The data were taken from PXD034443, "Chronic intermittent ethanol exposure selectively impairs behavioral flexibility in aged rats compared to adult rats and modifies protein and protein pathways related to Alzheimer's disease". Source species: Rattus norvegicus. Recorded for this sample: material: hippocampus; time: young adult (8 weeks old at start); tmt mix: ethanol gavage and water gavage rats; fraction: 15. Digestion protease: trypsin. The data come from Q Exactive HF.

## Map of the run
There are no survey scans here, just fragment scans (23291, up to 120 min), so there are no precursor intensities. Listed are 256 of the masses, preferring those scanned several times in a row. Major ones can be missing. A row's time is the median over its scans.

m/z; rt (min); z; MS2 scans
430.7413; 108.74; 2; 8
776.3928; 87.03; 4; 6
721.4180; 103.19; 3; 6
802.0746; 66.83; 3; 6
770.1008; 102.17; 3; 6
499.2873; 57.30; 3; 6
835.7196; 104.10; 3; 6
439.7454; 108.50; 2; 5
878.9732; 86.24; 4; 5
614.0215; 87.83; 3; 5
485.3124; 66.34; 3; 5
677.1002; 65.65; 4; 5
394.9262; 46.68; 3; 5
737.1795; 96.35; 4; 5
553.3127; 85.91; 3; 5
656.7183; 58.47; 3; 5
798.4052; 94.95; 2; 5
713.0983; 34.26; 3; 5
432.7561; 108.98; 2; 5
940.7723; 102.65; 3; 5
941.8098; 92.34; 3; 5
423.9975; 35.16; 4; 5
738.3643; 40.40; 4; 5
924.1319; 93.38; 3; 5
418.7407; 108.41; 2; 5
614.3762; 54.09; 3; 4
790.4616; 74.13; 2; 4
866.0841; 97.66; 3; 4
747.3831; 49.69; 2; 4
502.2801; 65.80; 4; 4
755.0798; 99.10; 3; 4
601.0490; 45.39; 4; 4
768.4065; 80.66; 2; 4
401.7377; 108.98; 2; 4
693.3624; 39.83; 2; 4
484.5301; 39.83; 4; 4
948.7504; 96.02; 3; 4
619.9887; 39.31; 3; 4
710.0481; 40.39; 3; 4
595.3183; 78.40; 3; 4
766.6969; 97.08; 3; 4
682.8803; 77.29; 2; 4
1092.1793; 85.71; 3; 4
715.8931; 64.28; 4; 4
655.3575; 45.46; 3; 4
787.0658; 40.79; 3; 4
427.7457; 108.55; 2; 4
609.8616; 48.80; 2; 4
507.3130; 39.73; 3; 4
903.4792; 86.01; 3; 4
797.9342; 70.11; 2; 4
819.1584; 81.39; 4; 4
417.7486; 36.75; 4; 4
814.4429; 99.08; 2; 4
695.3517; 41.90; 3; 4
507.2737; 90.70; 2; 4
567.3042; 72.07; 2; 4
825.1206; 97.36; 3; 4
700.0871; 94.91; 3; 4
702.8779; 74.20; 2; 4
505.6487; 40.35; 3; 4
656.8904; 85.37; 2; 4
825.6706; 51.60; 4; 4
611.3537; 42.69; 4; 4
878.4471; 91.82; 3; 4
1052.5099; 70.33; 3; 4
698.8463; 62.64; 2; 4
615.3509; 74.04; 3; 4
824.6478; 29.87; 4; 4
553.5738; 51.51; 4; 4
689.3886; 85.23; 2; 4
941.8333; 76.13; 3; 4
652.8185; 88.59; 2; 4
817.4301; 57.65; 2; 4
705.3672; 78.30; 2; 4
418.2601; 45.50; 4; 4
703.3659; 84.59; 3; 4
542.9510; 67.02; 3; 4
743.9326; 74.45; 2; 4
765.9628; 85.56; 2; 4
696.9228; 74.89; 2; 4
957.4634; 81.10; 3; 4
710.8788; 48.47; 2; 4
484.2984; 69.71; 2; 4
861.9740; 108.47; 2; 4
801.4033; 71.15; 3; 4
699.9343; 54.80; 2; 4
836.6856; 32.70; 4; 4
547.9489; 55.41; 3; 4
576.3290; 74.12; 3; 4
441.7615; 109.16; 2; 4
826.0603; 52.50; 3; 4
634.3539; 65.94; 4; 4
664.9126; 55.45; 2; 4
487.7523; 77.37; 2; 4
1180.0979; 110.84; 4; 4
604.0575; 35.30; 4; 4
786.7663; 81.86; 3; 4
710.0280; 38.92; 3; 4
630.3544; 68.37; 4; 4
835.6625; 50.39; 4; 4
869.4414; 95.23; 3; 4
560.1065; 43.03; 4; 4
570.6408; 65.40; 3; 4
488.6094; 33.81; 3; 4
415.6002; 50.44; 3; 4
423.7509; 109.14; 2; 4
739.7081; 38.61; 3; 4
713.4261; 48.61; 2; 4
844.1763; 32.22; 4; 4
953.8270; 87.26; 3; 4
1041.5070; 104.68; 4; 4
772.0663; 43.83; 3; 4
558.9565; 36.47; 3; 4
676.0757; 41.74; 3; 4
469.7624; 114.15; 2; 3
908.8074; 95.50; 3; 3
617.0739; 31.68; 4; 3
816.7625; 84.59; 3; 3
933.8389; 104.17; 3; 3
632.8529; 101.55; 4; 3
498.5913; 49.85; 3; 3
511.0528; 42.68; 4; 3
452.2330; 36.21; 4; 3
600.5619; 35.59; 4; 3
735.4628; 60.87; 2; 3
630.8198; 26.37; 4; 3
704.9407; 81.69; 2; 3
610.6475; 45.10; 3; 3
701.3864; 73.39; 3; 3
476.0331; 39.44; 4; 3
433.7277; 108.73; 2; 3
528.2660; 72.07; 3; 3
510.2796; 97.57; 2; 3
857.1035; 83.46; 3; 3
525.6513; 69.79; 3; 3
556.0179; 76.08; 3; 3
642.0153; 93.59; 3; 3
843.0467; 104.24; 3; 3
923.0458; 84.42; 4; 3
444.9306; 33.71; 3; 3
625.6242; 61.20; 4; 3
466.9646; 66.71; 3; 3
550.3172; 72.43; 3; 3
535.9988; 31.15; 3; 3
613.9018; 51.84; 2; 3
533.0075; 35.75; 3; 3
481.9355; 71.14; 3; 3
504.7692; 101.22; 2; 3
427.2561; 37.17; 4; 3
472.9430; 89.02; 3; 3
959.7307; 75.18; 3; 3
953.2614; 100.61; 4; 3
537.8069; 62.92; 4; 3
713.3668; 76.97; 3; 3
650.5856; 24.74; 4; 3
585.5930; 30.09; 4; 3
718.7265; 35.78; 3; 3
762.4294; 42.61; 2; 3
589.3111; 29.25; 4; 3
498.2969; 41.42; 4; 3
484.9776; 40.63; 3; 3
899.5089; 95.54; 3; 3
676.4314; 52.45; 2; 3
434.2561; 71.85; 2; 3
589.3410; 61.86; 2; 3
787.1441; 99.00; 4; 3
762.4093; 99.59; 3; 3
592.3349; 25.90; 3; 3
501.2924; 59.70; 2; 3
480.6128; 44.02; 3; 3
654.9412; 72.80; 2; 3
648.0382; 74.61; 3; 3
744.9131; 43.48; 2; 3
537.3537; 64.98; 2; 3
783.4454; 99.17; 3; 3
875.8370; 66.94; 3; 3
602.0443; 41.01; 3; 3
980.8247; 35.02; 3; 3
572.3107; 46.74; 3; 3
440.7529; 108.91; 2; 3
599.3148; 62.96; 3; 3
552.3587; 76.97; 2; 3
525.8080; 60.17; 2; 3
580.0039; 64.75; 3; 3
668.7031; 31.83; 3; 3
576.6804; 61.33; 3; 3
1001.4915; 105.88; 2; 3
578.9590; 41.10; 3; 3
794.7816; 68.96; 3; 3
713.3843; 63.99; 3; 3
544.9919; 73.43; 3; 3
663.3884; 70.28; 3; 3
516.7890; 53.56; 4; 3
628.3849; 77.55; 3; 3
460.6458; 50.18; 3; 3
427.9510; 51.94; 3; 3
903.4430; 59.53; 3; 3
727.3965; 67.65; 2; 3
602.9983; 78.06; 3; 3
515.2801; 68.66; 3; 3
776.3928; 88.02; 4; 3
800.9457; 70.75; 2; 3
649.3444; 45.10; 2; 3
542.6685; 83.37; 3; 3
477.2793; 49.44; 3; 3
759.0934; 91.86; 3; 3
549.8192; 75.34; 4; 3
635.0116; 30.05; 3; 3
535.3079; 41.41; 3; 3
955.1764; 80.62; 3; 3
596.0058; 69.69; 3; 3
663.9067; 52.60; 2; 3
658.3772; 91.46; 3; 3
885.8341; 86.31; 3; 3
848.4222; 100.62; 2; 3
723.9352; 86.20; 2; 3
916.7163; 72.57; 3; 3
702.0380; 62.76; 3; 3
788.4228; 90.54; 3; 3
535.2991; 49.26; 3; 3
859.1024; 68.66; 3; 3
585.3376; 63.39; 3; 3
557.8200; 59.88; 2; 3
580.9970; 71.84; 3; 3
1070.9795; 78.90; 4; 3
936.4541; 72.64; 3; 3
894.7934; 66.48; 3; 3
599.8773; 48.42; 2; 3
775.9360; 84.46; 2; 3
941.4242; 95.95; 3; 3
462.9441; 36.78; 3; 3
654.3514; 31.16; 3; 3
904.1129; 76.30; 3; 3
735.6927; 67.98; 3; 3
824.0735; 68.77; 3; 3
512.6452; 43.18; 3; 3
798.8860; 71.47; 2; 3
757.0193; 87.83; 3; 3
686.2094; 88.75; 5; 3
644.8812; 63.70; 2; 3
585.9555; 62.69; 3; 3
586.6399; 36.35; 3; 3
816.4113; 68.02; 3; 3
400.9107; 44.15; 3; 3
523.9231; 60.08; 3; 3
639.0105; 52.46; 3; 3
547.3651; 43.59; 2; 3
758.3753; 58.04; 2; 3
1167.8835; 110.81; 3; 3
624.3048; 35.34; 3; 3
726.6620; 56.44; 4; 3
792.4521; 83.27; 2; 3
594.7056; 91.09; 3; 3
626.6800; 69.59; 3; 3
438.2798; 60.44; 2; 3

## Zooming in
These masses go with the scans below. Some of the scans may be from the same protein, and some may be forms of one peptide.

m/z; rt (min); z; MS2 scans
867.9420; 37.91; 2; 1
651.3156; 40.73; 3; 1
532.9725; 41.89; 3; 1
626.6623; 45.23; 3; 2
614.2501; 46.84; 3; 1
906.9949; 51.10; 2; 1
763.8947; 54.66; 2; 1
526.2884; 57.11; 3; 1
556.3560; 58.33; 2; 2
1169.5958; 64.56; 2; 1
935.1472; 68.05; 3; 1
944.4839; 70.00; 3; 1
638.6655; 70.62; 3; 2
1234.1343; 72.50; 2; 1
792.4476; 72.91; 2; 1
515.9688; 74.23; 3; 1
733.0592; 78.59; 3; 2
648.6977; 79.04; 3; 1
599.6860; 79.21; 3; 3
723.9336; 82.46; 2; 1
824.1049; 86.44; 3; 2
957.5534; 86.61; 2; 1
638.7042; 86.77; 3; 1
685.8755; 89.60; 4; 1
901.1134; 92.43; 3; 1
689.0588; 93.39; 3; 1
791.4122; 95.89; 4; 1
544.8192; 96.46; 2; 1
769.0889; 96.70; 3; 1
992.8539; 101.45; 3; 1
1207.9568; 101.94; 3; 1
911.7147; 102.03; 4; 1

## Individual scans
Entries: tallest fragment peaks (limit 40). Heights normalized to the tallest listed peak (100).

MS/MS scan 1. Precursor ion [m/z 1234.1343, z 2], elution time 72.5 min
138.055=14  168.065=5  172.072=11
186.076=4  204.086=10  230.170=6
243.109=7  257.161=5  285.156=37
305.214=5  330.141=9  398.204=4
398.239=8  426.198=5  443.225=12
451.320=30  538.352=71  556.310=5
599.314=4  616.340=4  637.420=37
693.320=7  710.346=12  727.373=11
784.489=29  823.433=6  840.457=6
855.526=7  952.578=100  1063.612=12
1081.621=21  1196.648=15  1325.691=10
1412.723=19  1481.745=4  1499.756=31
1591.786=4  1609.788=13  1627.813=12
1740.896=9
Plausible peptides:
1. NGLLSNQLQSSEDEPAFVSK[TMTpro], probability 0.99
From: A-type voltage-gated potassium channel KCND2 (Kcnd2, Q63881)
Fragment annotation: b2 = 172.072, internal-NQ = 243.109, a3 = 257.161, b3 = 285.156, tag ion = 305.214, internal-SNQ = 330.141, b4 = 398.239, internal-LSNQ = 443.225, y1 = 451.320, y2 = 538.352, b6 = 599.314, y3 = 637.420, b7-NH3 = 710.346, b7 = 727.373, y4 = 784.489, b8-NH3 = 823.433, b8 = 840.457, y5 = 855.526, y6 = 952.578, y7-H2O = 1063.612, y7 = 1081.621, y8 = 1196.648, y9 = 1325.691, y10 = 1412.723, y11-H2O = 1481.745, y11 = 1499.756, y12-H2O = 1609.788, y12 = 1627.813, y13 = 1740.896

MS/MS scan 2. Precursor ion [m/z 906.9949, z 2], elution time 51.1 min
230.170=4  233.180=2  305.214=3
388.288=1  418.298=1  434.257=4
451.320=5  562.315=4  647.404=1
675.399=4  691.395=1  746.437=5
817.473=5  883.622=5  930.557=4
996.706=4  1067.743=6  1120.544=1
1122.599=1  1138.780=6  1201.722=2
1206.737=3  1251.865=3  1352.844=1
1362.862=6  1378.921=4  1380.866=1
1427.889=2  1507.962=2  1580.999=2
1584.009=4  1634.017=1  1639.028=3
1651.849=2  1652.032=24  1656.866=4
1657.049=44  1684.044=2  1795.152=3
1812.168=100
Plausible peptides:
1. [TMTpro]-IASN[Deamidated]GDEQLEK[TMTpro], probability 0.50
From: RAB GTPase activating protein 1-like (Rabgap1l, A0A8I6AXS5), if the peptide is right
Fragment annotation: tag ion = 305.214, b1 = 418.298, y1 = 451.320, b4 = 691.395, b8 = 1120.544, y7 = 1122.599

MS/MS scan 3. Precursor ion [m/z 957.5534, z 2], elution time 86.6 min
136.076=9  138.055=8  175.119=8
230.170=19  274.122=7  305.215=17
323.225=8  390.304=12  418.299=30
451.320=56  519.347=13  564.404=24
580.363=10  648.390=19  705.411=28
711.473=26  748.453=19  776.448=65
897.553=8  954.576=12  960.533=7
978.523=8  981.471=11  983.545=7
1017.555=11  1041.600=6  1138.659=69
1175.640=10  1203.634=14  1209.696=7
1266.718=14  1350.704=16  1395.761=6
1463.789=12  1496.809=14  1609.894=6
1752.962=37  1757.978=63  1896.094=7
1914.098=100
Plausible peptides:
1. [TMTpro]-LTEGAPSGWFLK[TMTpro], probability 0.99
From: NHL repeat containing 2 (Nhlrc2, A0ABK0M4I3)
Fragment annotation: tag ion = 305.215, a1 = 390.304, b1 = 418.299, y1 = 451.320, b2 = 519.347, y2 = 564.404, b3 = 648.390, b4 = 705.411, y3 = 711.473, a5 = 748.453, b5 = 776.448, y4 = 897.553, y5 = 954.576, b7 = 960.533, b8 = 1017.555, y6 = 1041.600, y7 = 1138.659, a9 = 1175.640, b9 = 1203.634, y8 = 1209.696, y9 = 1266.718, b10 = 1350.704, y10 = 1395.761, b11 = 1463.789, y11 = 1496.809, p = 1914.098

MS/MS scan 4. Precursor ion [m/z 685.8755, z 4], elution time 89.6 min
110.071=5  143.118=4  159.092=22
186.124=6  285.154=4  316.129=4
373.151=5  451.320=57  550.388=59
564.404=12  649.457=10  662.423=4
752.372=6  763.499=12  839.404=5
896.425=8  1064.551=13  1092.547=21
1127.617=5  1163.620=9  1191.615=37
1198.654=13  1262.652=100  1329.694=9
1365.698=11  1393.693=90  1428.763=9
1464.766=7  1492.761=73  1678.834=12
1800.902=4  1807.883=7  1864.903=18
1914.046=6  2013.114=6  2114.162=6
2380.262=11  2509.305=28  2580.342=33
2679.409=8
Plausible peptides:
1. [TMTpro]-YM[Oxidation]HSGPVVAMVWEGLNVVK[TMTpro], probability 0.99
From: Nucleoside diphosphate kinase A (Nme1, Q05982)
Fragment annotation: imm H = 110.071, imm W = 159.092, internal-GLN = 285.154, internal-WE = 316.129, internal-WEG = 373.151, y1 = 451.320, y2 = 550.388, y3 = 649.457, b3 = 752.372, y4 = 763.499, b4 = 839.404, b5 = 896.425, a7 = 1064.551, b7 = 1092.547, b8-CH4SO = 1127.617, a8 = 1163.620, b8 = 1191.615, b9-CH4SO = 1198.654, b9 = 1262.652, b10-CH4SO = 1329.694, a10 = 1365.698, b10 = 1393.693, b11-CH4SO = 1428.763, a11 = 1464.766, b11 = 1492.761, b12 = 1678.834, b14-CH4SO = 1800.902, b13 = 1807.883, b14 = 1864.903

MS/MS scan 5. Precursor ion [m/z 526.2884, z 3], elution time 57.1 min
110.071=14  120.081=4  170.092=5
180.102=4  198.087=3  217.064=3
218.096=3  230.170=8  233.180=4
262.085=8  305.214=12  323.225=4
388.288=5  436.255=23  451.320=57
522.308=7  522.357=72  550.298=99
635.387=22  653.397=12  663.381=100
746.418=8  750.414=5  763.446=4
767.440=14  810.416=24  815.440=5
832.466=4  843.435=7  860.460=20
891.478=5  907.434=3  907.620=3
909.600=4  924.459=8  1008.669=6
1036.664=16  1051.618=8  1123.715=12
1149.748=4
Plausible peptides:
1. [TMTpro]-MNLM[Oxidation]NMAK[TMTpro], probability 0.99
From: Protein RUFY3 (Rufy3, Q5FVJ0)
Fragment annotation: internal-M[Oxidation]N = 262.085, tag ion = 305.214, b1 = 436.255, y1 = 451.320, a2 = 522.308, y2 = 522.357, b2 = 550.298, a3 = 635.387, y3 = 653.397, b3 = 663.381, b4-CH4SO = 746.418, y4-NH3 = 750.414, y4 = 767.440, b4 = 810.416, b5-CH4SO = 860.460, b5-NH3 = 907.434, b5 = 924.459

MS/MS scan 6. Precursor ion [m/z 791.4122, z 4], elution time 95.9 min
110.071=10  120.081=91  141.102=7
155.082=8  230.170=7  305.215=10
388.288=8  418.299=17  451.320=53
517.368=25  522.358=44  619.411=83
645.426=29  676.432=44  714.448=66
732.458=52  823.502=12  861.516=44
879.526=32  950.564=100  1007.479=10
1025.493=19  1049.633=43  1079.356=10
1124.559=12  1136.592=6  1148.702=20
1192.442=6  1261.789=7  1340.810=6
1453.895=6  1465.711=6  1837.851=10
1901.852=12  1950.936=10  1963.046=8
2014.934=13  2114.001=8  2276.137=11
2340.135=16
Plausible peptides:
1. [TMTpro]-LVQSFAVVLFEC[Carbamidomethyl]HQM[Oxidation]DDFGPAK[TMTpro], probability 0.99
From: SBF1/SBF2 domain-containing protein (6430548M08Rikl, A6IZL7)
Fragment annotation: imm H = 110.071, imm F = 120.081, internal-GP = 155.082, tag ion = 305.215, b1 = 418.299, y1 = 451.320, b2 = 517.368, y2 = 522.358, y3 = 619.411, b3 = 645.426, y4 = 676.432, b4-H2O = 714.448, b4 = 732.458, y5 = 823.502, b5-H2O = 861.516, b5 = 879.526, b6 = 950.564, b7 = 1049.633, y8-CH4SO = 1136.592, b8 = 1148.702, b9 = 1261.789, y10 = 1465.711, y13-CH4SO = 1837.851, y13 = 1901.852, y14-CH4SO = 1950.936, b14 = 1963.046, y14 = 2014.934, y15 = 2114.001, b17-CH4SO = 2276.137, b17 = 2340.135

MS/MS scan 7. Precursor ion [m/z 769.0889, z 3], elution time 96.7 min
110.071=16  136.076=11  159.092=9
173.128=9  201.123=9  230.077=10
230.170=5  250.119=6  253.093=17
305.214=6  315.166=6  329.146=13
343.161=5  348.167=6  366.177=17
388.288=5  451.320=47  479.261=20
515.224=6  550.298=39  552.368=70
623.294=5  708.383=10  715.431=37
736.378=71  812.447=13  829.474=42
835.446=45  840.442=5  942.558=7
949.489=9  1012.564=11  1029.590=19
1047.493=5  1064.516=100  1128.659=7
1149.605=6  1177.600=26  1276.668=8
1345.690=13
Plausible peptides:
1. HDIIAWVNDIVSLNYTK[TMTpro], probability 0.99
From: Microtubule-associated protein RP/EB family member 2 (Mapre2, Q3B8Q0)
Fragment annotation: imm H = 110.071, imm Y = 136.076, imm W = 159.092, internal-SL-CO = 173.128, internal-SL = 201.123, internal-ND = 230.077, b2 = 253.093, tag ion = 305.214, internal-SLN = 315.166, internal-VND = 329.146, internal-NDI = 343.161, b3-H2O = 348.167, b3 = 366.177, y1 = 451.320, b4 = 479.261, internal-WVND = 515.224, b5 = 550.298, y2 = 552.368, a6 = 708.383, y3 = 715.431, b6 = 736.378, y4-NH3 = 812.447, y4 = 829.474, b7 = 835.446, y5 = 942.558, b8 = 949.489, y6-NH3 = 1012.564, y6 = 1029.590, b9-NH3 = 1047.493, b9 = 1064.516, y7 = 1128.659, a10 = 1149.605, b10 = 1177.600, b11 = 1276.668, b12-H2O = 1345.690

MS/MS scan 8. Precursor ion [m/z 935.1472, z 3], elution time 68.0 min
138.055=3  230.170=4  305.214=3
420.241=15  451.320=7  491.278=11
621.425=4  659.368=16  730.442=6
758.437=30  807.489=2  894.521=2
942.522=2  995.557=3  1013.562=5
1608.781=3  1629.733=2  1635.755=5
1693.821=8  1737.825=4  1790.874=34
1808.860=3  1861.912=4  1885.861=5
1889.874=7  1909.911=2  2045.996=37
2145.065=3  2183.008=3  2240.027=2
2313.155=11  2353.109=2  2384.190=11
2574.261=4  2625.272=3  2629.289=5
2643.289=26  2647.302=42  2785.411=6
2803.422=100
Plausible peptides:
1. [TMTpro]-DAPAVPSAPPSYEEATSGEGLK[TMTpro] with a sodium ion in place of a proton (+21.982 Da); the site is not settled, probability 0.90
From: Protein lifeguard 2 (Faim2, O88407)
Fragment annotation: tag ion = 305.214, b1 = 420.241, y1 = 451.320, b2 = 491.278, y3 = 621.425, b4 = 659.368, a5 = 730.442, b5 = 758.437, y5 = 807.489, y6 = 894.521, b7 = 942.522, b8 = 1013.562, b13 = 1608.781, y13 = 1693.821, b14 = 1737.825, y14 = 1790.874, b15 = 1808.860, y15 = 1861.912, b16 = 1909.911, y17 = 2045.996, y18 = 2145.065, b19 = 2183.008, b20 = 2240.027, y20 = 2313.155, b21 = 2353.109, y21 = 2384.190, p = 2803.422

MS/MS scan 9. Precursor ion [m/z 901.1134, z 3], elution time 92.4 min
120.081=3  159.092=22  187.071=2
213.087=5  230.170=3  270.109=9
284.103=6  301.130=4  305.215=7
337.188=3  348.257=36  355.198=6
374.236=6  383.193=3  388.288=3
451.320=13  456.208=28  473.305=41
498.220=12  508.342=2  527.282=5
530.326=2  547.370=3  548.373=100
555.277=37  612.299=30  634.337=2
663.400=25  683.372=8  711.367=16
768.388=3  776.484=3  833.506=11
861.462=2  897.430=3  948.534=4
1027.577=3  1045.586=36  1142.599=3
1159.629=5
Plausible peptides:
1. [TMTpro]-C[Trioxidation]VGVGESDGSIWNPDGIDPK[TMTpro], probability 0.90
From: Glutamate dehydrogenase 1, mitochondrial (Glud1, P10860)
Fragment annotation: imm W = 159.092, internal-GE = 187.071, internal-PD = 213.087, internal-PDG = 270.109, internal-WN = 301.130, tag ion = 305.215, internal-PDGI = 383.193, y1 = 451.320, b1 = 456.208, internal-PDGID = 498.220, a2 = 527.282, y2 = 548.373, b2 = 555.277, b3 = 612.299, y3 = 663.400, a4 = 683.372, b4 = 711.367, b5 = 768.388, y4 = 776.484, y5 = 833.506, b6 = 897.430, y6 = 948.534, y7-H2O = 1027.577, y7 = 1045.586, y8-NH3 = 1142.599, y8 = 1159.629

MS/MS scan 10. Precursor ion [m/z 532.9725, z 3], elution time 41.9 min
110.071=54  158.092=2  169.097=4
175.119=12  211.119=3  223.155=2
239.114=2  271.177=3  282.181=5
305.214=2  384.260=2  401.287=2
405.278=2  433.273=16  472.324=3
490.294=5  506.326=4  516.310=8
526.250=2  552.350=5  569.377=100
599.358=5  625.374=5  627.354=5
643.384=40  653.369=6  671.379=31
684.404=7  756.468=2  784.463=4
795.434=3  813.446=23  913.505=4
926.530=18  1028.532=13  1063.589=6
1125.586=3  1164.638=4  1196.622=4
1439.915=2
Plausible peptides:
1. [TMTpro]-QTHIEDPALIR, probability 0.99
From: NADH dehydrogenase [ubiquinone] 1 beta subcomplex subunit 4 (Ndufb4, A0A8I5ZPY8)
Fragment annotation: imm H = 110.071, y1-NH3 = 158.092, internal-PA = 169.097, y1 = 175.119, internal-TH-CO = 211.119, internal-TH = 239.114, y2-NH3 = 271.177, internal-PAL = 282.181, tag ion = 305.214, y3-NH3 = 384.260, y3 = 401.287, a1 = 405.278, b1 = 433.273, y4 = 472.324, a2 = 506.326, b2-H2O = 516.310, y5-NH3 = 552.350, y5 = 569.377, a3 = 643.384, b3-H2O = 653.369, b3 = 671.379, y6 = 684.404, a4 = 756.468, b4 = 784.463, y7-H2O = 795.434, y7 = 813.446, b5 = 913.505, y8 = 926.530, b6 = 1028.532, y9 = 1063.589, b7 = 1125.586, y10 = 1164.638, b8 = 1196.622

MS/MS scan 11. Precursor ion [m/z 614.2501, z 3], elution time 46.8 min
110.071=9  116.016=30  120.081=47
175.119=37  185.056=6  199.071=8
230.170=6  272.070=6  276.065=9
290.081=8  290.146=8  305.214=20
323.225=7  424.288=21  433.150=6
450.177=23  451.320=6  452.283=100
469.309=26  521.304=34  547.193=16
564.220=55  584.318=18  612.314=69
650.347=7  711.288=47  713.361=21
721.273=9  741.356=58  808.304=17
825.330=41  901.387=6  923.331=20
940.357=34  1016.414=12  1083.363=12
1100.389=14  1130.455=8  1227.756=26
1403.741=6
Plausible peptides:
1. [TMTpro]-FC[Carbamidomethyl]EC[Carbamidomethyl]DNFNC[Carbamidomethyl]DR, probability 0.99
From: Integrin beta-1 (Itgb1, P49134)
Fragment annotation: imm F = 120.081, y1 = 175.119, internal-C[Carbamidomethyl]E-H2O = 272.070, internal-C[Carbamidomethyl]D = 276.065, internal-C[Carbamidomethyl]E = 290.081, y2 = 290.146, tag ion = 305.214, a1 = 424.288, y3-NH3 = 433.150, y3 = 450.177, b1 = 452.283, y4-NH3 = 547.193, y4 = 564.220, a2 = 584.318, b2 = 612.314, y5 = 711.288, a3 = 713.361, b3 = 741.356, y6-NH3 = 808.304, y6 = 825.330, b4 = 901.387, y7-NH3 = 923.331, y7 = 940.357, b5 = 1016.414, y8-NH3 = 1083.363, y8 = 1100.389, b6 = 1130.455

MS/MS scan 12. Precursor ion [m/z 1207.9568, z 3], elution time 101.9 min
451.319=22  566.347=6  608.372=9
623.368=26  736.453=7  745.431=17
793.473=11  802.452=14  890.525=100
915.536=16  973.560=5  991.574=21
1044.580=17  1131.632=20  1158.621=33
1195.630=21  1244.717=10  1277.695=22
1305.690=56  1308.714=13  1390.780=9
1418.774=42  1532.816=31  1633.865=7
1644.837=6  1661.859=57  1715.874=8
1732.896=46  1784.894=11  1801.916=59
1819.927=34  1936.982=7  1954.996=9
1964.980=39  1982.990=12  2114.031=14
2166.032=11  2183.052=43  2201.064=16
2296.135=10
Plausible peptides:
1. [TMTpro]-GVFHGIENFINEASYMSILGM[Oxidation]TPGLGDK[TMTpro], probability 0.99
From: Glutamate dehydrogenase 1, mitochondrial (Glud1, P10860)
Fragment annotation: y1 = 451.319, y2 = 566.347, b3 = 608.372, y3 = 623.368, y4 = 736.453, b4 = 745.431, y5 = 793.473, b5 = 802.452, y6 = 890.525, b6 = 915.536, y7-H2O = 973.560, y7 = 991.574, b7 = 1044.580, y9-CH4SO = 1131.632, b8 = 1158.621, y9 = 1195.630, y10-CH4SO = 1244.717, a9 = 1277.695, b9 = 1305.690, y10 = 1308.714, a10 = 1390.780, b10 = 1418.774, b11 = 1532.816, a12 = 1633.865, b12-NH3 = 1644.837, b12 = 1661.859, b13-NH3 = 1715.874, b13 = 1732.896, b14-H2O = 1801.916, b14 = 1819.927, a15 = 1954.996, b15-H2O = 1964.980, b15 = 1982.990, b16 = 2114.031, b17-H2O = 2183.052, b17 = 2201.064, b18-H2O = 2296.135

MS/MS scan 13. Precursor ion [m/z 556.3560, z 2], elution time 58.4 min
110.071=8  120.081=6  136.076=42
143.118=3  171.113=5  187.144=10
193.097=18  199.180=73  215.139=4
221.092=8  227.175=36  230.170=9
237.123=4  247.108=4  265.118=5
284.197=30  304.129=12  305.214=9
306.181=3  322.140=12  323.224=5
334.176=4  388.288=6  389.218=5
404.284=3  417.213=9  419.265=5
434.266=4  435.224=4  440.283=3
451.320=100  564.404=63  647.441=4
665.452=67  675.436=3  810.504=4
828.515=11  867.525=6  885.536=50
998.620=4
Plausible peptides:
1. ILGYTLK[TMTpro], probability 0.99
From: A-type voltage-gated potassium channel KCND2 (Kcnd2, Q63881) (or a close relative)
Fragment annotation: imm Y = 136.076, internal-LG-CO = 143.118, internal-LG = 171.113, internal-TL-CO = 187.144, internal-GY-CO = 193.097, a2 = 199.180, internal-TL = 215.139, internal-GY = 221.092, b2 = 227.175, internal-YT-CO = 237.123, internal-YT-H2O = 247.108, internal-YT = 265.118, b3 = 284.197, internal-GYT-H2O = 304.129, tag ion = 305.214, internal-GYT = 322.140, internal-LGY = 334.176, y5-H2O²⁺ = 434.266, internal-LGYT = 435.224, y1 = 451.320, y2 = 564.404, y3-H2O = 647.441, y3 = 665.452, y4-H2O = 810.504, y4 = 828.515, y5-H2O = 867.525, y5 = 885.536, y6 = 998.620

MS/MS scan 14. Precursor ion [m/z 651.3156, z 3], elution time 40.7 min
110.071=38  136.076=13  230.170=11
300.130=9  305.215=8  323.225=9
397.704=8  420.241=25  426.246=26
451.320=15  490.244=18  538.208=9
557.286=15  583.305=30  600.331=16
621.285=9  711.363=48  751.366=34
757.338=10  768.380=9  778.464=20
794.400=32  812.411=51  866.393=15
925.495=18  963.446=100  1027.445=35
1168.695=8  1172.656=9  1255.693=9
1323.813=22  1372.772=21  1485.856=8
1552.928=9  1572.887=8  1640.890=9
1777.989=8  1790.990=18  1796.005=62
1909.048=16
Plausible peptides:
1. [TMTpro]-DYQTLPDGHMPAM[Oxidation]R, probability 0.98
From: Actin-binding LIM protein 1 (Ablim1, A0A8I5Y6A1)
Fragment annotation: imm H = 110.071, imm Y = 136.076, tag ion = 305.215, b1 = 420.241, y4-CH4SO = 426.246, y4 = 490.244, internal-PDGHM = 538.208, y5-CH4SO = 557.286, b2 = 583.305, y5 = 621.285, b3 = 711.363, y7-CH4SO = 751.366, b4-H2O = 794.400, b4 = 812.411, y8-CH4SO = 866.393, b5 = 925.495, y9-CH4SO = 963.446, y9 = 1027.445

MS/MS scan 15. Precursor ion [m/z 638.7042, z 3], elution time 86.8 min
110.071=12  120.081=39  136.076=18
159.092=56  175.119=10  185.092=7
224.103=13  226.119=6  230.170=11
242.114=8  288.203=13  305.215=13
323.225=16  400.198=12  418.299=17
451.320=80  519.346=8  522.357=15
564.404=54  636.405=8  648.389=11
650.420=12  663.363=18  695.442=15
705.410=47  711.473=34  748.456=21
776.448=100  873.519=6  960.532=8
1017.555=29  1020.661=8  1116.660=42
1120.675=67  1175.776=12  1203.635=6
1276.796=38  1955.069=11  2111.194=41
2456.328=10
Same neutral mass as scan 3, in a different charge state and at about the same time. Shared peaks include that scan's b4, b5, b7, b8, b9, y1, y2 and y3.
Plausible peptides:
1. [TMTpro]-LTEGAPSGWFLK[TMTpro], probability 0.99
From: NHL repeat containing 2 (Nhlrc2, A0ABK0M4I3)
Fragment annotation: imm F = 120.081, imm W = 159.092, internal-PS = 185.092, internal-PSG-H2O = 224.103, internal-GAP = 226.119, internal-PSG = 242.114, tag ion = 305.215, b1 = 418.299, y1 = 451.320, b2 = 519.346, y2 = 564.404, b3 = 648.389, b4 = 705.410, y3 = 711.473, a5 = 748.456, b5 = 776.448, b7 = 960.532, b8 = 1017.555, b9 = 1203.635

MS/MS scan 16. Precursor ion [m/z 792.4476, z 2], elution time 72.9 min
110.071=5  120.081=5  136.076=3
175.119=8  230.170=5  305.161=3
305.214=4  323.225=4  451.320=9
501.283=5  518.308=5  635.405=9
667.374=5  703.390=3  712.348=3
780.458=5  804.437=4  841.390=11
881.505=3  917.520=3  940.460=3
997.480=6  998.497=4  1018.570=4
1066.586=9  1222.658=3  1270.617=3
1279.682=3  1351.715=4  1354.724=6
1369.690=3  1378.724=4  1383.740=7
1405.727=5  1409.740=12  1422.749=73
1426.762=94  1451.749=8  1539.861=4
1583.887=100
Plausible peptides:
1. [TMTpro]-GGFTLTGQPVFR, probability 0.90
From: Sodium/calcium exchanger 1 (Slc8a1, A0A8I5ZXH4)
Fragment annotation: imm F = 120.081, y1 = 175.119, y2-NH3 = 305.161, tag ion = 305.214, y4-NH3 = 501.283, y4 = 518.308, b4 = 667.374, y6 = 703.390, b5 = 780.458, y7 = 804.437, b6 = 881.505, y8 = 917.520, y9 = 1018.570, b8 = 1066.586, y11 = 1222.658, p = 1583.887

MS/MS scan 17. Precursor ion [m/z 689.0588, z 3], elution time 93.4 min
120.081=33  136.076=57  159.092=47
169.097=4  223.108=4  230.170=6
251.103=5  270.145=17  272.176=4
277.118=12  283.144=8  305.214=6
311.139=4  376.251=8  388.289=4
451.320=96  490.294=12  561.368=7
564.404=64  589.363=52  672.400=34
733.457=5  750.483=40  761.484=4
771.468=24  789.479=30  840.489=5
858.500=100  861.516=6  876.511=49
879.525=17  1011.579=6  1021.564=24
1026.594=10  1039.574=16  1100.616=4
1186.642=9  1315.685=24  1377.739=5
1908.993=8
Plausible peptides:
1. [TMTpro]-AGGVTVSYFEWLK[TMTpro], probability 0.99
From: Glutamate dehydrogenase 1, mitochondrial (Glud1, P10860)
Fragment annotation: imm F = 120.081, imm Y = 136.076, imm W = 159.092, internal-SY-CO = 223.108, internal-SY = 251.103, internal-FE = 277.118, internal-YF-CO = 283.144, tag ion = 305.214, internal-YF = 311.139, b1 = 376.251, y1 = 451.320, b3 = 490.294, a4 = 561.368, y2 = 564.404, b4 = 589.363, b5-H2O = 672.400, y3-NH3 = 733.457, y3 = 750.483, a6 = 761.484, b6-H2O = 771.468, b6 = 789.479, b7-H2O = 858.500, y4-H2O = 861.516, b7 = 876.511, y4 = 879.525, a8 = 1011.579, b8-H2O = 1021.564, y5 = 1026.594, b8 = 1039.574, b9 = 1186.642, b10 = 1315.685

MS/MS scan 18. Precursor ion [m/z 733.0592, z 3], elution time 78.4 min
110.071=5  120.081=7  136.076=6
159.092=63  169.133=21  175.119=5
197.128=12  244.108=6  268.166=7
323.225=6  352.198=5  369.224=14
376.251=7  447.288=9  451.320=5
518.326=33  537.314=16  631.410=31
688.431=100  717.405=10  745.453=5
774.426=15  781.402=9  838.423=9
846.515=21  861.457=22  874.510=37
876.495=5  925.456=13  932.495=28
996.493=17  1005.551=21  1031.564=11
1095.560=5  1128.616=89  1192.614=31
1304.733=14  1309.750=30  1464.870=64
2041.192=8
Plausible peptides:
1. [TMTpro]-AAAIGWMPVASGPM[Oxidation]PAPPR, probability 0.99
From: A-type voltage-gated potassium channel KCND2 (Kcnd2, Q63881)
Fragment annotation: imm W = 159.092, internal-PV-CO = 169.133, y1 = 175.119, internal-PV = 197.128, internal-GW = 244.108, internal-PVA = 268.166, y3-NH3 = 352.198, y3 = 369.224, b1 = 376.251, b2 = 447.288, b3 = 518.326, y5 = 537.314, b4 = 631.410, b5 = 688.431, y7-CH4SO = 717.405, y8-CH4SO = 774.426, y7 = 781.402, y8 = 838.423, a6 = 846.515, y9-CH4SO = 861.457, b6 = 874.510, y9 = 925.456, y10-CH4SO = 932.495, y10 = 996.493, b7 = 1005.551, y11-CH4SO = 1031.564, y11 = 1095.560, y12-CH4SO = 1128.616, y12 = 1192.614

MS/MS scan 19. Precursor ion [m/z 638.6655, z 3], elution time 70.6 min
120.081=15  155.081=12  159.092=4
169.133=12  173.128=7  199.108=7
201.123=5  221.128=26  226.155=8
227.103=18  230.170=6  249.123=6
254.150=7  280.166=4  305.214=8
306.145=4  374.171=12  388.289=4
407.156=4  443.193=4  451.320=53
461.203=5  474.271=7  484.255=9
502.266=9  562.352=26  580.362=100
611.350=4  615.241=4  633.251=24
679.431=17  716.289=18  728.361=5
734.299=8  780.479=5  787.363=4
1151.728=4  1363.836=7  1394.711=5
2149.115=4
Plausible peptides:
1. TFGPVPEFSGDTVEK[TMTpro], probability 0.99
From: Lambda-crystallin homolog (Cryl1, Q811X6)
Fragment annotation: imm F = 120.081, internal-GP = 155.081, internal-TV-CO = 173.128, internal-PE-CO = 199.108, internal-TV = 201.123, a2 = 221.128, internal-PE = 227.103, b2 = 249.123, internal-GPV = 254.150, tag ion = 305.214, b3 = 306.145, internal-PEF = 374.171, internal-FSGD = 407.156, y1 = 451.320, internal-PEFS = 461.203, a5 = 474.271, b5-H2O = 484.255, b5 = 502.266, y2-H2O = 562.352, y2 = 580.362, internal-PEFSGD = 633.251, y3 = 679.431, b7 = 728.361, y4 = 780.479, y10-H2O = 1394.711

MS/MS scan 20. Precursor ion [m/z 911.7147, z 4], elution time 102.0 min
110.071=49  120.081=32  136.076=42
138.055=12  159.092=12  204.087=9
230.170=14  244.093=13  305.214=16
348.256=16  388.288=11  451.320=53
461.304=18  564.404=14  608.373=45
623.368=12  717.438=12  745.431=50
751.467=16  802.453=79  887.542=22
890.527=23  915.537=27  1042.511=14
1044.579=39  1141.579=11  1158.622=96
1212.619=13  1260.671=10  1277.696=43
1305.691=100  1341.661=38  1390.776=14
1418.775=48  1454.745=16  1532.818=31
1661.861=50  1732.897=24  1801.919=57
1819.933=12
Plausible peptides: unassigned

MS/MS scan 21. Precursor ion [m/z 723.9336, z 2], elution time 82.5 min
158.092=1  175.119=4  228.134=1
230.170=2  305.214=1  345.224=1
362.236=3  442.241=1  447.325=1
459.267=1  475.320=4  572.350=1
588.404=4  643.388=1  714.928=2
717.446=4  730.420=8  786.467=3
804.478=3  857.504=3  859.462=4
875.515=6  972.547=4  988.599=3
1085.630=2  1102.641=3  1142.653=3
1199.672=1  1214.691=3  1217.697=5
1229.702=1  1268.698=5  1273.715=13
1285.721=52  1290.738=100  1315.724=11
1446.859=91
Plausible peptides:
1. [TMTpro]-GLIESALNLGR, probability 0.99
From: Protein RUFY3 (Rufy3, Q5FVJ0)
Fragment annotation: y1-NH3 = 158.092, y1 = 175.119, tag ion = 305.214, y3 = 345.224, b1 = 362.236, y4-NH3 = 442.241, a2 = 447.325, y4 = 459.267, b2 = 475.320, y5 = 572.350, b3 = 588.404, y6 = 643.388, p-H2O²⁺ = 714.928, b4 = 717.446, y7 = 730.420, b5-H2O = 786.467, b5 = 804.478, b6-H2O = 857.504, y8 = 859.462, b6 = 875.515, y9 = 972.547, b7 = 988.599, y10 = 1085.630, b8 = 1102.641, p = 1446.859

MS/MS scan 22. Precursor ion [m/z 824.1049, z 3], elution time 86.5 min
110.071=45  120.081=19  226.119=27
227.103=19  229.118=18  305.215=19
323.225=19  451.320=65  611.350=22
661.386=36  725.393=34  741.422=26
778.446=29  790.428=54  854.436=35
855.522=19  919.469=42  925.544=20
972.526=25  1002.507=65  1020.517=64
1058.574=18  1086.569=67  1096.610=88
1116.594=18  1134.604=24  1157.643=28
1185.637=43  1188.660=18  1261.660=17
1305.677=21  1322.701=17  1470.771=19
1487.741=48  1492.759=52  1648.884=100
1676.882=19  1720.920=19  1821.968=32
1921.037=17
Plausible peptides:
1. [TMTpro]-ENLEETLQLEIENC[Carbamidomethyl]K[TMTpro], probability 0.99
From: Rab GTPase-binding effector protein 1 (Rabep1, O35550)
Fragment annotation: tag ion = 305.215, y1 = 451.320, y2 = 611.350, b3 = 661.386, y3 = 725.393, b4 = 790.428, y4 = 854.436, b5 = 919.469, b6-H2O = 1002.507, b6 = 1020.517, b8 = 1261.660

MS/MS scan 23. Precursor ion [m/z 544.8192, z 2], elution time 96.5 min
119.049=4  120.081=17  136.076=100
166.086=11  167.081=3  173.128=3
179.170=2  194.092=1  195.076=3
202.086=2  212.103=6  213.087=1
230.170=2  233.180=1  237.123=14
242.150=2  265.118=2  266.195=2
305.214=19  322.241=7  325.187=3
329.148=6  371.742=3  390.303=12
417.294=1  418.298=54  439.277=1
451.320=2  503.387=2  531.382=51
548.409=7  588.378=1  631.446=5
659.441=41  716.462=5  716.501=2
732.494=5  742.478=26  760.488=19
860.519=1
Plausible peptides: none found

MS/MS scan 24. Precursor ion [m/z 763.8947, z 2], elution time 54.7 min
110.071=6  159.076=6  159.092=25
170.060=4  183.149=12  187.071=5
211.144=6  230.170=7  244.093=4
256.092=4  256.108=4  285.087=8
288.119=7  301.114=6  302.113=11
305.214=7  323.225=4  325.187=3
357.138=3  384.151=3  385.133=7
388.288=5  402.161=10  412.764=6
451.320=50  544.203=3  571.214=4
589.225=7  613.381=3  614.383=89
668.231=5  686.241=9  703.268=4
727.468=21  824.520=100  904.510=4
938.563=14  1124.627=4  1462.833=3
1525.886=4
Plausible peptides:
1. WDTGENPIYK[TMTpro], probability 0.99
From: Integrin beta-1 (Itgb1, P49134)
Fragment annotation: internal-TG = 159.076, imm W = 159.092, internal-PI-CO = 183.149, internal-GE = 187.071, internal-PI = 211.144, internal-EN = 244.093, internal-TGE = 288.119, internal-GEN = 301.114, b2 = 302.113, tag ion = 305.214, internal-NPI = 325.187, internal-TGEN = 402.161, y1 = 451.320, b5-H2O = 571.214, b5 = 589.225, y2 = 614.383, b6-NH3 = 686.241, b6 = 703.268, y3 = 727.468, y4 = 824.520, y5 = 938.563, y7 = 1124.627

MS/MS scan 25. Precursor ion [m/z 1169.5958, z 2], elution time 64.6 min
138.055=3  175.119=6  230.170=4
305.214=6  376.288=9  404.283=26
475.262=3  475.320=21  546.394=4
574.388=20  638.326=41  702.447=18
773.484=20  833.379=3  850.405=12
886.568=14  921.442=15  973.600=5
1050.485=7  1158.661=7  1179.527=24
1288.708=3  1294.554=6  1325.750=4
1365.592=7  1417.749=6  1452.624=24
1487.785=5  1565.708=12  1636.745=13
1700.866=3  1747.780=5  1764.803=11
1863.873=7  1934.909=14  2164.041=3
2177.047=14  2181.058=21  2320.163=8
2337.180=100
Plausible peptides:
1. [TMTpro]-VAVQAISADEEAPDYGSGVR, probability 0.99
From: Kinesin-like protein KIF1A (Kif1a, F1M4A4)
Fragment annotation: y1 = 175.119, tag ion = 305.214, a1 = 376.288, b1 = 404.283, y5 = 475.262, b2 = 475.320, a3 = 546.394, b3 = 574.388, y6 = 638.326, b4 = 702.447, b5 = 773.484, y8-NH3 = 833.379, y8 = 850.405, b6 = 886.568, y9 = 921.442, b7 = 973.600, y10 = 1050.485, y11 = 1179.527, b10 = 1288.708, y12 = 1294.554, y13 = 1365.592, b11 = 1417.749, y14 = 1452.624, y15 = 1565.708, y16 = 1636.745, b14 = 1700.866, y17-NH3 = 1747.780, y17 = 1764.803, y18 = 1863.873, y19 = 1934.909

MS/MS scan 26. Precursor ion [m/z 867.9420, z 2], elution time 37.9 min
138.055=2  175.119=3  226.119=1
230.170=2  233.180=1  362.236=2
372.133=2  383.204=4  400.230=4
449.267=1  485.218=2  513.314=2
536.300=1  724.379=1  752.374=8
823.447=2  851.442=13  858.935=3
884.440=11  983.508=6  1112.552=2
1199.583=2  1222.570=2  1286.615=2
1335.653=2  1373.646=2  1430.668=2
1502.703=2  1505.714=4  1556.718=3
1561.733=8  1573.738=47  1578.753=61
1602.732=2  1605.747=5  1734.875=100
Plausible peptides:
1. [TMTpro]-GSSSEVPC[Carbamidomethyl]NLPQR, probability 0.99
From: Reticulon-4 receptor (Rtn4r, Q99M75)
Fragment annotation: y1 = 175.119, b1 = 362.236, internal-PC[Carbamidomethyl]N = 372.133, y3-NH3 = 383.204, y3 = 400.230, b2 = 449.267, internal-PC[Carbamidomethyl]NL = 485.218, y4 = 513.314, b3 = 536.300, a5 = 724.379, b5 = 752.374, a6 = 823.447, b6 = 851.442, p-H2O²⁺ = 858.935, y7 = 884.440, y8 = 983.508, y9 = 1112.552, y10 = 1199.583, b9 = 1222.570, y11 = 1286.615, b10 = 1335.653, y12 = 1373.646, p = 1734.875

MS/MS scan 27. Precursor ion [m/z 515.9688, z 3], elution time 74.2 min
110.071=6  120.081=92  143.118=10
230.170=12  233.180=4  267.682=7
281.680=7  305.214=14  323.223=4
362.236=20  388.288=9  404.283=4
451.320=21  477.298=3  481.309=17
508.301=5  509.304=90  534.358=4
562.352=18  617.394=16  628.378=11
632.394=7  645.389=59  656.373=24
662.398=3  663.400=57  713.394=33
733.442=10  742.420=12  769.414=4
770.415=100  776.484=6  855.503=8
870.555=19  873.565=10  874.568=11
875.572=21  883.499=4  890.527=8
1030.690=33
Plausible peptides:
1. [TMTpro]-GFFGGLET[Dehydrated]K[TMTpro], probability 0.85
From: SBF1/SBF2 domain-containing protein (6430548M08Rikl, A6IZL7)
Fragment annotation: imm F = 120.081, y2²⁺ = 267.682, tag ion = 305.214, b1 = 362.236, y1 = 451.320, a2 = 481.309, b2 = 509.304, y2 = 534.358, a3 = 628.378, y3-H2O = 645.389, b3 = 656.373, y3 = 663.400, b4 = 713.394, a5 = 742.420, b5 = 770.415, y4 = 776.484, a6 = 855.503, b6 = 883.499, y6 = 890.527

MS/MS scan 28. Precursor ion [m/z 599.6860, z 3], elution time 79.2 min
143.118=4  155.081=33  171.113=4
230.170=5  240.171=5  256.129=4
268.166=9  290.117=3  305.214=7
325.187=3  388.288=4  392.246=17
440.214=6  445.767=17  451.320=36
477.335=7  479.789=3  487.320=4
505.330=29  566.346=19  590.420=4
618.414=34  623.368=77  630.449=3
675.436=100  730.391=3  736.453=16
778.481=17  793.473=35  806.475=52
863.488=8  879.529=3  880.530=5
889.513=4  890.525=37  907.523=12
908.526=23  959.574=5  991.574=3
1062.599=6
Compared with scan 12, this peptide measures about 1824.81 Da lighter. Shared peaks include that scan's y1, y2, y3, y4, y5, y6 and y7.
Plausible peptides:
1. [TMTpro]-SILGMTPGLGDK[TMTpro], probability 0.99
From: Glutamate dehydrogenase 1, mitochondrial (Glud1, P10860)
Fragment annotation: internal-LG-CO = 143.118, internal-PG = 155.081, internal-LG = 171.113, internal-TPG = 256.129, internal-PGL = 268.166, internal-GMT = 290.117, tag ion = 305.214, internal-PGLG = 325.187, b1 = 392.246, internal-PGLGD = 440.214, y6²⁺ = 445.767, y1 = 451.320, a2 = 477.335, b2-H2O = 487.320, b2 = 505.330, y2 = 566.346, a3 = 590.420, b3 = 618.414, y3 = 623.368, b4 = 675.436, y4 = 736.453, a5 = 778.481, y5 = 793.473, b5 = 806.475, a6 = 879.529, b6-H2O = 889.513, y6 = 890.525, b6 = 907.523, y7 = 991.574

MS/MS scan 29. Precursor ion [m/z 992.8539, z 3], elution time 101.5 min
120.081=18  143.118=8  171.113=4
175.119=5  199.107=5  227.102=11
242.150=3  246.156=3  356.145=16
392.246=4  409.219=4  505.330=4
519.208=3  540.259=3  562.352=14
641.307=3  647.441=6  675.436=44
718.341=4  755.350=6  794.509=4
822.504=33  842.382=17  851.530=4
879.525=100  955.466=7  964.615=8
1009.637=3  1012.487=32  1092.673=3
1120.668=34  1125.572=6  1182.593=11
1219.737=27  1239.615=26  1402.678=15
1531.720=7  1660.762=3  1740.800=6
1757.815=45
Plausible peptides:
1. [TMTpro]-SLGLFGIQVPEEYGGLGLSNTMYAR, probability 0.99
From: Complex I assembly factor ACAD9, mitochondrial (Acad9, B1WC61)
Fragment annotation: imm F = 120.081, internal-LG-CO = 143.118, internal-LG = 171.113, y1 = 175.119, internal-PE-CO = 199.107, internal-PE = 227.102, internal-IQ = 242.150, y2 = 246.156, internal-PEE = 356.145, b1 = 392.246, y3 = 409.219, b2 = 505.330, internal-PEEY = 519.208, y4 = 540.259, b3 = 562.352, y5 = 641.307, a4 = 647.441, b4 = 675.436, y6 = 755.350, a5 = 794.509, b5 = 822.504, y7 = 842.382, a6 = 851.530, b6 = 879.525, y8 = 955.466, y9 = 1012.487, a8 = 1092.673, b8 = 1120.668, y10 = 1125.572, y11 = 1182.593, b9 = 1219.737, y12 = 1239.615, y13 = 1402.678, y14 = 1531.720, y15 = 1660.762, y16-NH3 = 1740.800, y16 = 1757.815

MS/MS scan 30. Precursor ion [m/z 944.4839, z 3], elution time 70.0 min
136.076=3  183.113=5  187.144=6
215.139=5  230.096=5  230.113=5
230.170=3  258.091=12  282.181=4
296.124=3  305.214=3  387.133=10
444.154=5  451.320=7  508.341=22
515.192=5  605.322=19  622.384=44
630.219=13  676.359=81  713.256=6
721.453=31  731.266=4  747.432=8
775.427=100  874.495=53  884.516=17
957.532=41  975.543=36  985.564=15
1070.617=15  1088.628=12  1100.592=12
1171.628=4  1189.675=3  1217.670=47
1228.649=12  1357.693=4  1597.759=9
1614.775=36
Plausible peptides:
1. [TMTpro]-GGGEAVVTLEPC[Carbamidomethyl]EGADTYVNGK[TMTpro], probability 0.99
From: Kinesin-like protein KIF1A (Kif1a, F1M4A4)
Fragment annotation: imm Y = 136.076, internal-TL-CO = 187.144, internal-TL = 215.139, internal-PC[Carbamidomethyl]-CO = 230.096, internal-PC[Carbamidomethyl] = 258.091, tag ion = 305.214, internal-EPC[Carbamidomethyl] = 387.133, internal-PC[Carbamidomethyl]EG = 444.154, y1 = 451.320, y2 = 508.341, internal-PC[Carbamidomethyl]EGA = 515.192, b4 = 605.322, y3 = 622.384, internal-PC[Carbamidomethyl]EGAD = 630.219, b5 = 676.359, y4 = 721.453, a6 = 747.432, b6 = 775.427, b7 = 874.495, y5 = 884.516, b8-H2O = 957.532, b8 = 975.543, y6 = 985.564, b9-H2O = 1070.617, b9 = 1088.628, y7 = 1100.592, y8 = 1171.628, a10 = 1189.675, b10 = 1217.670, y9 = 1228.649, y10 = 1357.693, y12-NH3 = 1597.759, y12 = 1614.775

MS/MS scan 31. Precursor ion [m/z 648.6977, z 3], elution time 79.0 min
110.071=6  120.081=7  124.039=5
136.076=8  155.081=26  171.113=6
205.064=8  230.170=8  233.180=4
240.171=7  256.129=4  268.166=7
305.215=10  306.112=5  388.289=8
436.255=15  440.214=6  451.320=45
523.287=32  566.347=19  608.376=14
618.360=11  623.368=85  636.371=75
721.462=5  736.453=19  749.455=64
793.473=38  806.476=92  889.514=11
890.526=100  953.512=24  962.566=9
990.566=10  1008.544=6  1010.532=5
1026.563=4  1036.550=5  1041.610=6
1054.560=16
Relative to scan 12, this peptide measures about 1677.78 Da lighter. The peaks in common include that scan's y1, y2, y3, y4, y5 and y6. Moved by the same mass: that scan's b16 to 436.255 (b1 here), b17 to 523.287 (b2 here).
Plausible peptides:
1. [TMTpro]-MSILGM[Oxidation]TPGLGDK[TMTpro], probability 0.99
From: Glutamate dehydrogenase 1, mitochondrial (Glud1, P10860)
Fragment annotation: internal-PG = 155.081, internal-LG = 171.113, internal-GM[Oxidation] = 205.064, internal-TPG = 256.129, internal-PGL = 268.166, tag ion = 305.215, internal-GM[Oxidation]T = 306.112, b1 = 436.255, internal-PGLGD = 440.214, y1 = 451.320, b2 = 523.287, y2 = 566.347, a3 = 608.376, b3-H2O = 618.360, y3 = 623.368, b3 = 636.371, a4 = 721.462, y4 = 736.453, b4 = 749.455, y5 = 793.473, b5 = 806.476, b6-CH4SO = 889.514, y6 = 890.526, b6 = 953.512, b7-CH4SO = 990.566, a7 = 1026.563, b7-H2O = 1036.550, b7 = 1054.560

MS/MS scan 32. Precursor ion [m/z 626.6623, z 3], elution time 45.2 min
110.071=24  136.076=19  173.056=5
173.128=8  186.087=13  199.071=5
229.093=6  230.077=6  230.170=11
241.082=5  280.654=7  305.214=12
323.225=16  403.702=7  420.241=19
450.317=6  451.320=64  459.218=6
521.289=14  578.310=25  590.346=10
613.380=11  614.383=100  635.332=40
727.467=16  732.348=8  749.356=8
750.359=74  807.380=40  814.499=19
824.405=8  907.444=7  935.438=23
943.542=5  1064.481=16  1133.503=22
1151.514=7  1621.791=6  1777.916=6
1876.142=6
Plausible peptides:
1. [TMTpro]-DTGGDGQESLYK[TMTpro], probability 0.99
From: RAB GTPase activating protein 1-like (Rabgap1l, A0A8I6AXS5)
Fragment annotation: imm Y = 136.076, internal-GD = 173.056, internal-GQ = 186.087, internal-GGD = 230.077, tag ion = 305.214, b1 = 420.241, y1 = 451.320, b2 = 521.289, b3 = 578.310, y2 = 614.383, b4 = 635.332, y3 = 727.467, b5-H2O = 732.348, b5 = 750.359, b6 = 807.380, y4 = 814.499, a7 = 907.444, b7 = 935.438, y5 = 943.542, b8 = 1064.481, b9-H2O = 1133.503, b9 = 1151.514

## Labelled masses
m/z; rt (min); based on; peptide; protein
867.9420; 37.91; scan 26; [TMTpro]-GSSSEVPC[Carbamidomethyl]NLPQR; Rtn4r
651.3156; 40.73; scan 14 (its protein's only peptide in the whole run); [TMTpro]-DYQTLPDGHMPAM[Oxidation]R; Ablim1 (rests on one peptide)
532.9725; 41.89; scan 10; [TMTpro]-QTHIEDPALIR; Ndufb4
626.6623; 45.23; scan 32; [TMTpro]-DTGGDGQESLYK[TMTpro]; Rabgap1l
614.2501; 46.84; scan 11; [TMTpro]-FC[Carbamidomethyl]EC[Carbamidomethyl]DNFNC[Carbamidomethyl]DR; Itgb1
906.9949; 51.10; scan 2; [TMTpro]-IASN[Deamidated]GDEQLEK[TMTpro] (uncertain); Rabgap1l, if the peptide is right
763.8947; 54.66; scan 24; WDTGENPIYK[TMTpro]; Itgb1
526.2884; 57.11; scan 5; [TMTpro]-MNLM[Oxidation]NMAK[TMTpro]; Rufy3
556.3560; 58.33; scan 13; ILGYTLK[TMTpro]; Kcnd2 (or a close relative)
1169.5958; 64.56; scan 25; [TMTpro]-VAVQAISADEEAPDYGSGVR; Kif1a
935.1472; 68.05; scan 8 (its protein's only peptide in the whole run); [TMTpro]-DAPAVPSAPPSYEEATSGEGLK[TMTpro] and a sodium ion in place of a proton (+21.982 Da), position not fixed by the fragments; Faim2 (rests on one peptide)
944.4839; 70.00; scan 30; [TMTpro]-GGGEAVVTLEPC[Carbamidomethyl]EGADTYVNGK[TMTpro]; Kif1a
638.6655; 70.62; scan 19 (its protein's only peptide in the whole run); TFGPVPEFSGDTVEK[TMTpro]; Cryl1 (rests on one peptide)
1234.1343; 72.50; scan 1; NGLLSNQLQSSEDEPAFVSK[TMTpro]; Kcnd2
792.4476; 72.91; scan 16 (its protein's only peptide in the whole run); [TMTpro]-GGFTLTGQPVFR; Slc8a1 (rests on one peptide)
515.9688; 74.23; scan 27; [TMTpro]-GFFGGLET[Dehydrated]K[TMTpro]; SBF1/SBF2 domain-containing protein (A6IZL7)
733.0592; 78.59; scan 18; [TMTpro]-AAAIGWMPVASGPM[Oxidation]PAPPR; Kcnd2
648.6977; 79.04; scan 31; [TMTpro]-MSILGM[Oxidation]TPGLGDK[TMTpro]; Glud1
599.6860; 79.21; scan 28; [TMTpro]-SILGMTPGLGDK[TMTpro]; Glud1
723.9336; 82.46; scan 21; [TMTpro]-GLIESALNLGR; Rufy3
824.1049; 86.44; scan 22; [TMTpro]-ENLEETLQLEIENC[Carbamidomethyl]K[TMTpro]; Rabep1
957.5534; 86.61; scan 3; [TMTpro]-LTEGAPSGWFLK[TMTpro]; Nhlrc2
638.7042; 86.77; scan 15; [TMTpro]-LTEGAPSGWFLK[TMTpro]; Nhlrc2
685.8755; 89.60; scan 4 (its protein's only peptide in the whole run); [TMTpro]-YM[Oxidation]HSGPVVAMVWEGLNVVK[TMTpro]; Nme1 (rests on one peptide)
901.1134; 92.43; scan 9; [TMTpro]-C[Trioxidation]VGVGESDGSIWNPDGIDPK[TMTpro]; Glud1
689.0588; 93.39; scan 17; [TMTpro]-AGGVTVSYFEWLK[TMTpro]; Glud1
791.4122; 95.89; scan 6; [TMTpro]-LVQSFAVVLFEC[Carbamidomethyl]HQM[Oxidation]DDFGPAK[TMTpro]; SBF1/SBF2 domain-containing protein (A6IZL7)
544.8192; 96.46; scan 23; no label; -
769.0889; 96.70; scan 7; HDIIAWVNDIVSLNYTK[TMTpro]; Mapre2
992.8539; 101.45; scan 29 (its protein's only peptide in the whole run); [TMTpro]-SLGLFGIQVPEEYGGLGLSNTMYAR; Acad9 (rests on one peptide)
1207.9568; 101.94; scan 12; [TMTpro]-GVFHGIENFINEASYMSILGM[Oxidation]TPGLGDK[TMTpro]; Glud1
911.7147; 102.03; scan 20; no label; -

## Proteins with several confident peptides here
- Scans 1, 13 and 18: 3 peptides of A-type voltage-gated potassium channel KCND2 (Kcnd2, Q63881). These scans cover residues 14-32, 312-318 and 450-469 of its 630 residues. 1 of the peptides could also come from a close relative.
- Scans 5 and 21: 2 peptides of Protein RUFY3 (Rufy3, Q5FVJ0). These scans cover residues 70-77 and 82-92 of its 469 residues.
- Scans 6 and 27: 2 peptides of SBF1/SBF2 domain-containing protein (6430548M08Rikl, A6IZL7). These scans cover residues 158-179 and 239-247 of its 407 residues.
- Scans 9, 12, 17, 28 and 31: 5 peptides of Glutamate dehydrogenase 1, mitochondrial (Glud1, P10860). These scans cover residues 275-302, 327-346 and 432-444 of its 558 residues.
- Scans 11 and 24: 2 peptides of Integrin beta-1 (Itgb1, P49134). These scans cover residues 553-563 and 776-785 of its 799 residues.
- Scans 25 and 30: 2 peptides of Kinesin-like protein KIF1A (Kif1a, F1M4A4). These scans cover residues 558-579 and 894-913 of its 1707 residues.